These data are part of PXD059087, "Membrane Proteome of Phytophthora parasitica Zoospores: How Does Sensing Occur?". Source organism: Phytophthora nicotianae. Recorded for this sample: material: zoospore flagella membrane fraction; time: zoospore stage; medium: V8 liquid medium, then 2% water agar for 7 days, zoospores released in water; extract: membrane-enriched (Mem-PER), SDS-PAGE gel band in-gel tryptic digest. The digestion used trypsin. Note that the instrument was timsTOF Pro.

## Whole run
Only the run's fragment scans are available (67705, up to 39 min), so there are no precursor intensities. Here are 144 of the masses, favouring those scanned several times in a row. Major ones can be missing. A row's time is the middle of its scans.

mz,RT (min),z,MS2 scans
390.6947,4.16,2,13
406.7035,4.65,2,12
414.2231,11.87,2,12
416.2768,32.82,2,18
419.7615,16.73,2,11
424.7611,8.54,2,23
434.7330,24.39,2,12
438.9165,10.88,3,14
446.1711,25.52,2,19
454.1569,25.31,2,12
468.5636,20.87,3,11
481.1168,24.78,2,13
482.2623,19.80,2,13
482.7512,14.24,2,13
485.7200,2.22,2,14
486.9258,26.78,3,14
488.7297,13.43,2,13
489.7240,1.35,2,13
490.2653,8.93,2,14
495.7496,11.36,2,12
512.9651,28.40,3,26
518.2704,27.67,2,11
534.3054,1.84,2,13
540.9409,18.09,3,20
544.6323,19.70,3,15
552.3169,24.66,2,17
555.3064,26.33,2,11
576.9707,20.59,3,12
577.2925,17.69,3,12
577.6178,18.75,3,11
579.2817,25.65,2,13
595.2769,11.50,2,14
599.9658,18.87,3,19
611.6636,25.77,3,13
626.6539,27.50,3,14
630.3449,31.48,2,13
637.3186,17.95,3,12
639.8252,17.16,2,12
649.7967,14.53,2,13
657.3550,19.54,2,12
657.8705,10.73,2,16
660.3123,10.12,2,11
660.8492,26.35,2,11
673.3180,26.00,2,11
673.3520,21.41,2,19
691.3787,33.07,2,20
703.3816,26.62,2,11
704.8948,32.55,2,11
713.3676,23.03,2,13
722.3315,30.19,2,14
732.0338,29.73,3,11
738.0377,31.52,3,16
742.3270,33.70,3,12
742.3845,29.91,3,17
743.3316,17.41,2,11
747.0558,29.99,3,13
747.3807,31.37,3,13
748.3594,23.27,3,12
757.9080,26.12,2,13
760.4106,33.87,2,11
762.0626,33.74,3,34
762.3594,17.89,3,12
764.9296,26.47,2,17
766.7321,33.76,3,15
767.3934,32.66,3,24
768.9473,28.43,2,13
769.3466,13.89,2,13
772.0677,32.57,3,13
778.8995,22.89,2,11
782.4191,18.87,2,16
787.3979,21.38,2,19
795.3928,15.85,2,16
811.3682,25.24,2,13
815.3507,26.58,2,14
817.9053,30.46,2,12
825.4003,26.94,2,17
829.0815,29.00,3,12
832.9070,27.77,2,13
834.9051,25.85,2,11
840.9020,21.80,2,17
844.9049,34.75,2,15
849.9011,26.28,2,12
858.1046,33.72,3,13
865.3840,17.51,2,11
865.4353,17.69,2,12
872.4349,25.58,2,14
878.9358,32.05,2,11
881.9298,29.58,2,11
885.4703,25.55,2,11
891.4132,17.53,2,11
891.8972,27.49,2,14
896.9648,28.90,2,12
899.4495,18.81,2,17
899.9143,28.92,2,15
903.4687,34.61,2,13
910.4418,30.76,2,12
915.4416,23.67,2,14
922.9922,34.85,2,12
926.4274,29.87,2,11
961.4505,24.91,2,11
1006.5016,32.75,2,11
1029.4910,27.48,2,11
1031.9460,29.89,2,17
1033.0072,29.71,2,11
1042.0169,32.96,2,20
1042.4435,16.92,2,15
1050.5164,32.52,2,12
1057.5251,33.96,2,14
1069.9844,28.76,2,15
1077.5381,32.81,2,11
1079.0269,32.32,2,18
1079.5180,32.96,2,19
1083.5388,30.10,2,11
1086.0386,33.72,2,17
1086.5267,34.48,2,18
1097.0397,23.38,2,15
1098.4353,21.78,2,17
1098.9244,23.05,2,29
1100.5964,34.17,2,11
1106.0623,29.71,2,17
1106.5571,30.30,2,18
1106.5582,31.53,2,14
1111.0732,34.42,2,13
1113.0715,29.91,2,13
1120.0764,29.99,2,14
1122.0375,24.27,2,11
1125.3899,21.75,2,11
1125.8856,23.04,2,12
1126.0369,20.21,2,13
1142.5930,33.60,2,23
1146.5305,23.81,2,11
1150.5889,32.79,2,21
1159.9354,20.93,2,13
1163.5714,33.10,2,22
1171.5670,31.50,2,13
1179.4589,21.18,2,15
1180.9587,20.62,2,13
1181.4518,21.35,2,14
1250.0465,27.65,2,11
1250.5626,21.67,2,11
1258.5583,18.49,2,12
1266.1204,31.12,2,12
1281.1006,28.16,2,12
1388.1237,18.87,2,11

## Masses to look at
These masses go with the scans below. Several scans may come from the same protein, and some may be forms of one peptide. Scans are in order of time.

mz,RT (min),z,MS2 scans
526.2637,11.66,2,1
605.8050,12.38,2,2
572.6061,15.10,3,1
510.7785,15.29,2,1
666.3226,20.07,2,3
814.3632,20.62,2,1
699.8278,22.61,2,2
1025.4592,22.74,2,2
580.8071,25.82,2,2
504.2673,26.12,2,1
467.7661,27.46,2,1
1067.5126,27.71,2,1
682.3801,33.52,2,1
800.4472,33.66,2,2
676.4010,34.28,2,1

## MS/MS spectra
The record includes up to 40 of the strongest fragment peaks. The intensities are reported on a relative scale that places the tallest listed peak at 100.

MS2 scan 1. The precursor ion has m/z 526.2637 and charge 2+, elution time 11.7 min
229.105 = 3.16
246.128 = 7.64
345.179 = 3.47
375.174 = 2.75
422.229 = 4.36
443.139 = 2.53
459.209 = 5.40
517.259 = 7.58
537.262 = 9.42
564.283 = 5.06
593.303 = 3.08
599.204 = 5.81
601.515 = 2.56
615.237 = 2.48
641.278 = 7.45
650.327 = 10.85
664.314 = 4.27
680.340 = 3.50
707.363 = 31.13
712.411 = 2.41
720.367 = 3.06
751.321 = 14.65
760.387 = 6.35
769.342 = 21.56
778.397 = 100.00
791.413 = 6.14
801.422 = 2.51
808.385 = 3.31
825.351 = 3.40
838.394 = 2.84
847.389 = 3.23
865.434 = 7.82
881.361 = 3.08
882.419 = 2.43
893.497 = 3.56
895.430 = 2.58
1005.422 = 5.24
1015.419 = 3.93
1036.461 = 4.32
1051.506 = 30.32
Proposed sequence: C[Carbamidomethyl]IAGIDSSTK [almost certain]
Protein: Leishmanolysin peptidase (AM587_10006331, A0A0W8DXU4)
Fragment matches:
778.397 y_8
707.363 y_7
650.327 y_6
537.262 y_5
246.128 a_2
517.259 precursor-H2O++
760.387 y_8-H2O
422.229 y_4
345.179 y_7-H2O++

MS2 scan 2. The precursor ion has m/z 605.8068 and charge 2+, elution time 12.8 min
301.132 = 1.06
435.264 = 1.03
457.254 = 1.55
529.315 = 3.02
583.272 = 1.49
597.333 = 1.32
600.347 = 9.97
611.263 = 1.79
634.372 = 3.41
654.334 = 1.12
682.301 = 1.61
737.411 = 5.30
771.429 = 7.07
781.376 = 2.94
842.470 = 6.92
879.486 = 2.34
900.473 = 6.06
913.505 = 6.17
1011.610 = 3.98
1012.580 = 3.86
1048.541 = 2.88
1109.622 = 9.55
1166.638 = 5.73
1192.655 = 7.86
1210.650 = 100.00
Proposed sequence: YFYHAVGTPR [almost certain]
Protein: Apoptosis-inducing factor B (AM587_10003547, A0A0W8CCA1)
Fragment matches:
600.347 y_6
900.473 y_8
737.411 y_7
529.315 y_5
781.376 b_6
611.263 b_4
682.301 b_5
583.272 a_4

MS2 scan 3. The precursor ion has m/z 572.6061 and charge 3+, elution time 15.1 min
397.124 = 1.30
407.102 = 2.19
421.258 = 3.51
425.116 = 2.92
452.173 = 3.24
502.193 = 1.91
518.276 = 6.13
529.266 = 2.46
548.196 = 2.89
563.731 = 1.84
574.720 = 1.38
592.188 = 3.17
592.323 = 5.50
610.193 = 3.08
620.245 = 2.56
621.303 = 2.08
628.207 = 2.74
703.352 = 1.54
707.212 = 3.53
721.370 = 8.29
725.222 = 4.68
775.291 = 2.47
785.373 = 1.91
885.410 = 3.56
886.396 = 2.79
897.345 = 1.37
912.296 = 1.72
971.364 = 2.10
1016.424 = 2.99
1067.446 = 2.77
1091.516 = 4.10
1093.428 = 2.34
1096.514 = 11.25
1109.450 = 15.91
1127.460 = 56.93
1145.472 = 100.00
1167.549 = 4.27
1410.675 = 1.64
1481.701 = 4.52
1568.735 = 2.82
Proposed sequence: unknown

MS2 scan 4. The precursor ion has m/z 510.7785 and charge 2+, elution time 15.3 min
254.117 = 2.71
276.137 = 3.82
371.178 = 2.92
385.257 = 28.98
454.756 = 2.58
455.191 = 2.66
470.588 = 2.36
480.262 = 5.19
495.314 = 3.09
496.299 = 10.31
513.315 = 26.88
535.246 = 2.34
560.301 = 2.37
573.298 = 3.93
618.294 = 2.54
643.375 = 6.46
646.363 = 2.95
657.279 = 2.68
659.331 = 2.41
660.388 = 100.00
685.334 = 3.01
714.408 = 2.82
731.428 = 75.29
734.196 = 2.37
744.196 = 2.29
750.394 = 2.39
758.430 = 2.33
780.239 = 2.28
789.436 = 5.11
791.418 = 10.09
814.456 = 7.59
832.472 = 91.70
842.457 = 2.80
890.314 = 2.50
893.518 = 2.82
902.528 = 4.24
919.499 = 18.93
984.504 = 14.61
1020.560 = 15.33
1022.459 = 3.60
Proposed sequence: TSTAFQPIR [almost certain]
Protein: Leishmanolysin peptidase (AM587_10006331, A0A0W8DXU4)
Fragment matches:
660.388 y_5
832.472 y_7
731.428 y_6
385.257 y_3
513.315 y_4
919.499 y_8
814.456 y_7-H2O
276.137 int FQ
618.294 b_6-H2O

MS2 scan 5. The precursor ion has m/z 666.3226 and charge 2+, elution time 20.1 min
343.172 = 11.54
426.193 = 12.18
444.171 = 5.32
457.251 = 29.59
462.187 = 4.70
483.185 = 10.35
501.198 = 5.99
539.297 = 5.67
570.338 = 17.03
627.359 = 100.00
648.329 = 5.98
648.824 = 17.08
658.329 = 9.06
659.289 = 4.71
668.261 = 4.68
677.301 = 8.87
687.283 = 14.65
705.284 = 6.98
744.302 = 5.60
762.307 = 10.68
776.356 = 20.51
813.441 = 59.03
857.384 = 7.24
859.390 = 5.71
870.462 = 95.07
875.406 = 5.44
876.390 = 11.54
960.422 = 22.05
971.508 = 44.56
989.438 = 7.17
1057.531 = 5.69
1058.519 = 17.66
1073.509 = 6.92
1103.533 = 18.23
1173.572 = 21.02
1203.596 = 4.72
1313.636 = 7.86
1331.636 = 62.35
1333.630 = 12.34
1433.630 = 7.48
Proposed sequence: SADSTGWGINPAR [almost certain]
Protein: Leishmanolysin peptidase (AM587_10006331, A0A0W8DXU4)
Fragment matches:
627.359 y_6
870.462 y_8
1331.636 precursor
813.441 y_7
971.508 y_9
457.251 y_4
1173.572 y_11
570.338 y_5
687.283 b_7-H2O
762.307 b_8
857.384 b_9-H2O
989.438 b_10
705.284 b_7
501.198 b_6-H2O
744.302 b_8-H2O
444.171 b_5-H2O
462.187 b_5

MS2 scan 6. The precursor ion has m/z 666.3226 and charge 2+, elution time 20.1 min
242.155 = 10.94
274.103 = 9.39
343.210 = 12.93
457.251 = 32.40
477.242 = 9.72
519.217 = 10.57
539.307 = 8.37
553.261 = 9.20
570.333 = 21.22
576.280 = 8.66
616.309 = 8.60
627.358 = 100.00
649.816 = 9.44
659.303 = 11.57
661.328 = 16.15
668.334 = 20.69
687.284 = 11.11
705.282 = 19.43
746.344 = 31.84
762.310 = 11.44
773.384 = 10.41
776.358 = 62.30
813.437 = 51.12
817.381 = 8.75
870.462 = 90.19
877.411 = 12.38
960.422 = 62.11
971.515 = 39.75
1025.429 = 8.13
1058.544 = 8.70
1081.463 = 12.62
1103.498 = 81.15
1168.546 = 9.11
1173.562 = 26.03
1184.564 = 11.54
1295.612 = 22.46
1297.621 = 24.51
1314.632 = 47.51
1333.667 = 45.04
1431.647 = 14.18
Same precursor as scan 5 and at about the same time. The peaks in common include that scan's b_8, y_4, y_5, y_6, y_7, y_8, y_9 and y_11.
Proposed sequence: SADSTGWGINPAR [almost certain]
Protein: Leishmanolysin peptidase (AM587_10006331, A0A0W8DXU4)
Fragment matches:
627.358 y_6
870.462 y_8
813.437 y_7
971.515 y_9
457.251 y_4
1173.562 y_11
570.333 y_5
705.282 b_7
343.210 y_3
762.310 b_8
687.284 b_7-H2O
477.242 y_9-H2O++
274.103 b_3
1058.544 y_10

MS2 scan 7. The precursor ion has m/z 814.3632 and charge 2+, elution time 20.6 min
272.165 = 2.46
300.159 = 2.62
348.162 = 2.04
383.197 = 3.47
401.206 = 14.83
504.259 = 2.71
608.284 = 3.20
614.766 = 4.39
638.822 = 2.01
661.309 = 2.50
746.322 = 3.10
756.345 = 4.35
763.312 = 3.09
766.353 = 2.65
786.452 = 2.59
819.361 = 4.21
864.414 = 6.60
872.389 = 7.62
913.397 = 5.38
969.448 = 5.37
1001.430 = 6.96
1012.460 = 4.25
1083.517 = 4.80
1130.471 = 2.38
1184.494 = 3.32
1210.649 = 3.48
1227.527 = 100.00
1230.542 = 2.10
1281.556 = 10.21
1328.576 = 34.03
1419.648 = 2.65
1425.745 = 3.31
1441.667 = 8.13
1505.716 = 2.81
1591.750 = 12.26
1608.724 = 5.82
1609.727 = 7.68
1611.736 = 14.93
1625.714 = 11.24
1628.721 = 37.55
Proposed sequence: DAITPEEYTEAC[Carbamidomethyl]TK [highly likely]
Protein: Vacuolar protein sorting-associated protein 28 homolog (L914_02050, W2JRS1)
Fragment matches:
1227.527 y_10
1328.576 y_11
401.206 b_4
1441.667 y_12
872.389 y_7
1001.430 y_8
756.345 b_7
383.197 b_4-H2O
300.159 b_3
272.165 a_3
1130.471 y_9

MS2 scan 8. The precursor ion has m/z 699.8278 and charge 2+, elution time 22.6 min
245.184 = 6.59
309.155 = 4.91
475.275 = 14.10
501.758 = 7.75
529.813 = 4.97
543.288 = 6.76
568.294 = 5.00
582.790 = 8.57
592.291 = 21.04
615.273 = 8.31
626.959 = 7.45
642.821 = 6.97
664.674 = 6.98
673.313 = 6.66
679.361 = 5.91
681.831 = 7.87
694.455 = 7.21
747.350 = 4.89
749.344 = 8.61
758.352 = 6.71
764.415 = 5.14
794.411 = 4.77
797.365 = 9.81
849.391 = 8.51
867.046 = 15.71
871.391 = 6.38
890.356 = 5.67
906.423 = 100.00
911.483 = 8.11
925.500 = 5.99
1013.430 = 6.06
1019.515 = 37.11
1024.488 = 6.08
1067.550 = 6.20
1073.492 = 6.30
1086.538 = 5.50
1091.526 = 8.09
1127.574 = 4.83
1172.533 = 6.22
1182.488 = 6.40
Proposed sequence: ESYLGTELEDSR [highly likely]
Protein: FYVE-type domain-containing protein (AM588_10005640, W2KHM5)
Fragment matches:
906.423 y_8
1019.515 y_9
582.790 y_10-H2O++
849.391 y_7

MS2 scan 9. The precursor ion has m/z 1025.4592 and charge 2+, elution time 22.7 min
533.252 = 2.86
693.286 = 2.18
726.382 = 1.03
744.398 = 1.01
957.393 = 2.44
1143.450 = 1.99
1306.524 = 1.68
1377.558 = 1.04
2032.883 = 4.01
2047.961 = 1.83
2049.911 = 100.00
Proposed sequence: LGSTSINAYGETYC[Carbamidomethyl]PTC[Carbamidomethyl]R [highly likely]
Protein: Leishmanolysin peptidase (AM587_10006331, A0A0W8DXU4)
Fragment matches:
2049.911 precursor
533.252 y_4
957.393 y_7
693.286 y_5
1143.450 y_9
1306.524 y_10
1377.558 y_11
726.382 b_8-H2O
744.398 b_8

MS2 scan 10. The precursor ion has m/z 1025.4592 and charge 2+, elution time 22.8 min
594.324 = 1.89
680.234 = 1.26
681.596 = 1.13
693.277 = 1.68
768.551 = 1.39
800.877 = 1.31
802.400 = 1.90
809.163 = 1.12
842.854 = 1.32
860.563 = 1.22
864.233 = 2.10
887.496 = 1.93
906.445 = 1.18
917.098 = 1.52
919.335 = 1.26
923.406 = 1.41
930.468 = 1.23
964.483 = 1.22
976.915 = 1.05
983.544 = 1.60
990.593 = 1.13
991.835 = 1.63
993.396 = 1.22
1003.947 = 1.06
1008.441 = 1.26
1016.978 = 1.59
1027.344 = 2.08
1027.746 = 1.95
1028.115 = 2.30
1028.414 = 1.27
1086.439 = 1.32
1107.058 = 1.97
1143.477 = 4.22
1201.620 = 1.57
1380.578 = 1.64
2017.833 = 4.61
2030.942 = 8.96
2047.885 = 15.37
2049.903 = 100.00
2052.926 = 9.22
Proposed sequence: LGSTSINAYGETYC[Carbamidomethyl]PTC[Carbamidomethyl]R [about even]
Protein: Leishmanolysin peptidase (AM587_10006331, A0A0W8DXU4), if the peptide is right
Fragment matches:
2049.903 precursor
1143.477 y_9
693.277 y_5
1086.439 y_8
964.483 b_10

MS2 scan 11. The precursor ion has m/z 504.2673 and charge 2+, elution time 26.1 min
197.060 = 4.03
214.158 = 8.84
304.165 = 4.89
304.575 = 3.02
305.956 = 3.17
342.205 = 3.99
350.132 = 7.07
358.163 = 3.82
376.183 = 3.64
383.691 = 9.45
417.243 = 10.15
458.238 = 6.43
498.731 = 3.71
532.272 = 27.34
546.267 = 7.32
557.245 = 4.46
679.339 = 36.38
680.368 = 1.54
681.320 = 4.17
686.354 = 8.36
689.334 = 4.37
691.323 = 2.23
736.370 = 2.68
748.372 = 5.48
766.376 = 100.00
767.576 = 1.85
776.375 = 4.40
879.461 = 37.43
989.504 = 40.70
Proposed sequence: QLSFDLER [almost certain]
Protein: Vacuolar protein sorting-associated protein 28 homolog (L914_02050, W2JRS1)
Fragment matches:
766.376 y_6
879.461 y_7
679.339 y_5
532.272 y_4
417.243 y_3
383.691 y_6++
214.158 a_2
686.354 b_6-H2O
458.238 b_4-H2O
748.372 y_6-H2O
304.165 y_2
358.163 int DLE

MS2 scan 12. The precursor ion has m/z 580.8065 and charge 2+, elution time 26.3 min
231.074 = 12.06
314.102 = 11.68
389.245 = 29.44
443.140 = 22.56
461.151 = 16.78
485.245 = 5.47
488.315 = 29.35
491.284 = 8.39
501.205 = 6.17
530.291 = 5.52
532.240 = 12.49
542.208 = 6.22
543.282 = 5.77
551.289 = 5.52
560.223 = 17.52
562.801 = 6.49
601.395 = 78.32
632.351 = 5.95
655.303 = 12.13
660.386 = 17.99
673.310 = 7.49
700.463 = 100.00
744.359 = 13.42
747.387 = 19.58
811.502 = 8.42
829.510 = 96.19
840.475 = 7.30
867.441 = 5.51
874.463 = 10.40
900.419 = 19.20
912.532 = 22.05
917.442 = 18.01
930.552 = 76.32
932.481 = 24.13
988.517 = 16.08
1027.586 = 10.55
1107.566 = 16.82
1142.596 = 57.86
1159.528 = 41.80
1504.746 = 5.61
Proposed sequence: DDTEVIVLEK [almost certain]
Protein: Apoptosis-inducing factor B (AM587_10003547, A0A0W8CCA1)
Fragment matches:
700.463 y_6
829.510 y_7
601.395 y_5
930.552 y_8
389.245 y_3
488.315 y_4
443.140 b_4-H2O
912.532 y_8-H2O
560.223 b_5
461.151 b_4
655.303 b_6-H2O
314.102 b_3-H2O
1027.586 y_9-H2O
811.502 y_7-H2O
673.310 b_6
542.208 b_5-H2O
867.441 b_8-H2O

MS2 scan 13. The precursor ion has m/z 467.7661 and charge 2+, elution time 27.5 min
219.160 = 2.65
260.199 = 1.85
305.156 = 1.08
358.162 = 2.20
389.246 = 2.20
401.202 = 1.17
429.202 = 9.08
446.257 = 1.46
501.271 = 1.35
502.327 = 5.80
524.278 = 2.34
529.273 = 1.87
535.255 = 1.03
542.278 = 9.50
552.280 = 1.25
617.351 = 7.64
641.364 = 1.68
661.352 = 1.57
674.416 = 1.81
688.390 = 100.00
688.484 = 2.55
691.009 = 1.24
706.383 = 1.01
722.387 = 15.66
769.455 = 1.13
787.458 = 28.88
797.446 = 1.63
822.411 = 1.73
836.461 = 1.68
Proposed sequence: FVADLELK [almost certain]
Protein: DUF1682 domain-containing protein (L917_05816, W2LH54)
Fragment matches:
688.390 y_6
787.458 y_7
429.202 int ADLE
617.351 y_5
502.327 y_4
389.246 y_3
358.162 int DLE
260.199 y_2
769.455 y_7-H2O

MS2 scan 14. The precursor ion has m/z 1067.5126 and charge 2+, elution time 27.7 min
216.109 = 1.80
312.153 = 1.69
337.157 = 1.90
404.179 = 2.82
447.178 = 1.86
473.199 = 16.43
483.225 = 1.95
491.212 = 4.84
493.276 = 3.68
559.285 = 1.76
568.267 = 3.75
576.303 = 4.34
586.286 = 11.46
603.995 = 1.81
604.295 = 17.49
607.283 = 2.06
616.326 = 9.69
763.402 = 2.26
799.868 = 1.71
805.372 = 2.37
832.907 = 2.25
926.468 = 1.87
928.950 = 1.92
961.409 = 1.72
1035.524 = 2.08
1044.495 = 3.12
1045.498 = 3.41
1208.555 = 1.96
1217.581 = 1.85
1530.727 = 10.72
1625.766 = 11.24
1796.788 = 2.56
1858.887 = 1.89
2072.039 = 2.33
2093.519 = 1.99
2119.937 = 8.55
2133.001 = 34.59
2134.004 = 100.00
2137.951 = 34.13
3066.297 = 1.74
Proposed sequence: STSQSIPSEYQYFPSSPTK [highly likely]
Protein: Leishmanolysin peptidase (AM587_10006331, A0A0W8DXU4)
Fragment matches:
2134.004 precursor
604.295 b_6
473.199 b_5-H2O
586.286 b_6-H2O
1625.766 y_14-H2O
1530.727 y_13
616.326 y_6
491.212 b_5
576.303 a_6
404.179 b_4
763.402 y_7
1208.555 b_11
1858.887 y_16
926.468 y_8
1217.581 y_10

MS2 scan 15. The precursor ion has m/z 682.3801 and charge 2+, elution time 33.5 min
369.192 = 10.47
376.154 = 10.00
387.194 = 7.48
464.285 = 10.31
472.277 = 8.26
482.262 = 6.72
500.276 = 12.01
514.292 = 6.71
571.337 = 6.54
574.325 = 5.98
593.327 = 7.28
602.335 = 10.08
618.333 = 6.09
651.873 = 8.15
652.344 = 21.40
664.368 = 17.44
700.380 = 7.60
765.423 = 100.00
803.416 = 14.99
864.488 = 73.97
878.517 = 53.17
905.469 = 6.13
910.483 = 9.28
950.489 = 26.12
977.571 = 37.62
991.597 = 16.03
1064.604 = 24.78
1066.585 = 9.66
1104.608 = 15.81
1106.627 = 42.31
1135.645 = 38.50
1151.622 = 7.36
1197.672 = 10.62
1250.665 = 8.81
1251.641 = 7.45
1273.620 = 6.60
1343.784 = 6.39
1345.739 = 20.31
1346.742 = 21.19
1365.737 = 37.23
Proposed sequence: LDASLVTAEGFIK [almost certain]
Protein: Apoptosis-inducing factor B (AM587_10003547, A0A0W8CCA1)
Fragment matches:
765.423 y_7
864.488 y_8
1135.645 y_11
977.571 y_9
1064.604 y_10
664.368 y_6
500.276 b_5
464.285 y_4
1250.665 y_12
472.277 a_5
700.380 b_7
387.194 b_4
593.327 y_5
482.262 b_5-H2O

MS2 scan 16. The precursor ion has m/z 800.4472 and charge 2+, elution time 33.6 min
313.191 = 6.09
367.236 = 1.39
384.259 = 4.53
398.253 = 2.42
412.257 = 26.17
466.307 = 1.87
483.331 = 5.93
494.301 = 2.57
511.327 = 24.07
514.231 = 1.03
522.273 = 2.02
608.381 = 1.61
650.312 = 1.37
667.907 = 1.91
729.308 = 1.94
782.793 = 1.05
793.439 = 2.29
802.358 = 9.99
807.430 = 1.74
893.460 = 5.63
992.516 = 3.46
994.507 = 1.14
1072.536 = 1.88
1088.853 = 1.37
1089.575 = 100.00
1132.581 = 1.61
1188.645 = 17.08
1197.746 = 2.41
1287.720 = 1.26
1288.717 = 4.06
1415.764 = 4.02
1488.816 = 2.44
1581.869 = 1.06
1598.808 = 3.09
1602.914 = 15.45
Proposed sequence: ALQVVPVSGNLFAER [almost certain]
Protein: Leishmanolysin peptidase (AM587_10006331, A0A0W8DXU4)
Fragment matches:
1089.575 y_10
412.257 b_4
511.327 b_5
1188.645 y_11
313.191 b_3
483.331 a_5
893.460 y_8
1415.764 y_13
992.516 y_9
494.301 b_5-NH3
522.273 y_4
1072.536 y_10-NH3
608.381 b_6
1287.720 y_12

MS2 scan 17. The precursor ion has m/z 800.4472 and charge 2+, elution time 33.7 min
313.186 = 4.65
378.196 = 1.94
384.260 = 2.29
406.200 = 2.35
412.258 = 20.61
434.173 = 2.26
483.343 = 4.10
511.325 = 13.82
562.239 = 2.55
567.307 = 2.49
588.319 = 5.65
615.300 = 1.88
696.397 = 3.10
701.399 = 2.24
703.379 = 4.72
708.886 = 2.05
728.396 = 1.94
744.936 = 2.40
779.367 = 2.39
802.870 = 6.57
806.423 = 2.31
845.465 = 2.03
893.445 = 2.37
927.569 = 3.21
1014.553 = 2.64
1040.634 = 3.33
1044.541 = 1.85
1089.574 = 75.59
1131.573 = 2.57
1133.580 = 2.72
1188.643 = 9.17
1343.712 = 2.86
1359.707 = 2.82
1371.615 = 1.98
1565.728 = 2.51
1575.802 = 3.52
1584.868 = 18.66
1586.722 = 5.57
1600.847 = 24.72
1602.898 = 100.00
The same precursor as scan 16 and at about the same time. Shared peaks include scan 16's b_3, b_4, b_5, y_8, y_10 and y_11.
Proposed sequence: ALQVVPVSGNLFAER [highly likely]
Protein: Leishmanolysin peptidase (AM587_10006331, A0A0W8DXU4)
Fragment matches:
1089.574 y_10
412.258 b_4
511.325 b_5
1188.643 y_11
313.186 b_3
893.445 y_8
806.423 y_7
384.260 a_4

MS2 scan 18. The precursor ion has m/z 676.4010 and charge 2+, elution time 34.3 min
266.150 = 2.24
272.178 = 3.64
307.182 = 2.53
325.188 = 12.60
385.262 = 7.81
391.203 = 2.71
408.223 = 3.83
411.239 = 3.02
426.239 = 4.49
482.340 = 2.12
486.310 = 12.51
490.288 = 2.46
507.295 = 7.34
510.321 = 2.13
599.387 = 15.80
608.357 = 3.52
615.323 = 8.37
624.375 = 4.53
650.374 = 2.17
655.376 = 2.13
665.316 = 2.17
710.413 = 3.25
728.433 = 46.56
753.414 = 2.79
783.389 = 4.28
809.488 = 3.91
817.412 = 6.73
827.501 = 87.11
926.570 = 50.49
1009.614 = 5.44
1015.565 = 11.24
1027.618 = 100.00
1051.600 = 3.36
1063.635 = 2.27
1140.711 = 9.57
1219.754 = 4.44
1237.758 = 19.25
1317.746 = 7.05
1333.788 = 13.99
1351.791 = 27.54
Proposed sequence: NPITVVELTIPR [almost certain]
Protein: Leishmanolysin peptidase (AM587_10006331, A0A0W8DXU4)
Fragment matches:
1027.618 y_9
827.501 y_7
926.570 y_8
728.433 y_6
1351.791 precursor
1237.758 y_11
599.387 y_5
325.188 b_3
486.310 y_4
1140.711 y_10
385.262 y_3
507.295 b_5-H2O
1009.614 y_9-H2O
624.375 b_6
426.239 b_4
1219.754 y_11-H2O
809.488 y_7-H2O
408.223 b_4-H2O
753.414 b_7
307.182 b_3-H2O

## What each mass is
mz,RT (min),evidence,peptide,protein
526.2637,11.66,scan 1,C[Carbamidomethyl]IAGIDSSTK,Leishmanolysin peptidase (A0A0W8DXU4)
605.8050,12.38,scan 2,YFYHAVGTPR,Apoptosis-inducing factor B (A0A0W8CCA1)
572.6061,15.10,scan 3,unknown,-
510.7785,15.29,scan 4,TSTAFQPIR,Leishmanolysin peptidase (A0A0W8DXU4)
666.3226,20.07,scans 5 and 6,SADSTGWGINPAR,Leishmanolysin peptidase (A0A0W8DXU4)
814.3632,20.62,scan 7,DAITPEEYTEAC[Carbamidomethyl]TK,Vacuolar protein sorting-associated protein 28 homolog (W2JRS1)
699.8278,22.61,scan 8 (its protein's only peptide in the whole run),ESYLGTELEDSR,FYVE-type domain-containing protein (W2KHM5) (rests on one peptide)
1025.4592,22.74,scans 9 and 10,LGSTSINAYGETYC[Carbamidomethyl]PTC[Carbamidomethyl]R,Leishmanolysin peptidase (A0A0W8DXU4)
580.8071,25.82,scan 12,DDTEVIVLEK,Apoptosis-inducing factor B (A0A0W8CCA1)
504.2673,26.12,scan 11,QLSFDLER,Vacuolar protein sorting-associated protein 28 homolog (W2JRS1)
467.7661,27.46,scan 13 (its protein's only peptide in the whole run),FVADLELK,DUF1682 domain-containing protein (W2LH54) (rests on one peptide)
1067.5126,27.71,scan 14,STSQSIPSEYQYFPSSPTK,Leishmanolysin peptidase (A0A0W8DXU4)
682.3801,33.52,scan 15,LDASLVTAEGFIK,Apoptosis-inducing factor B (A0A0W8CCA1)
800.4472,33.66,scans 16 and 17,ALQVVPVSGNLFAER,Leishmanolysin peptidase (A0A0W8DXU4)
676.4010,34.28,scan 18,NPITVVELTIPR,Leishmanolysin peptidase (A0A0W8DXU4)

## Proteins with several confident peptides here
- Scans 1, 4, 5, 6, 9, 14, 16, 17 and 18: 7 peptides of Leishmanolysin peptidase (AM587_10006331, A0A0W8DXU4). These scans cover residues 77-85, 120-134, 458-476, 506-523, 531-543 and 552-573 of its 729 residues. Scan 10 may belong here too.
- Scans 2, 12 and 15: 3 peptides of Apoptosis-inducing factor B (AM587_10003547, A0A0W8CCA1). These scans cover residues 28-37, 40-49 and 266-278 of its 394 residues.
- Scans 7 and 11: 2 peptides of Vacuolar protein sorting-associated protein 28 homolog (L914_02050, W2JRS1). These scans cover residues 68-81 and 217-224 of its 235 residues.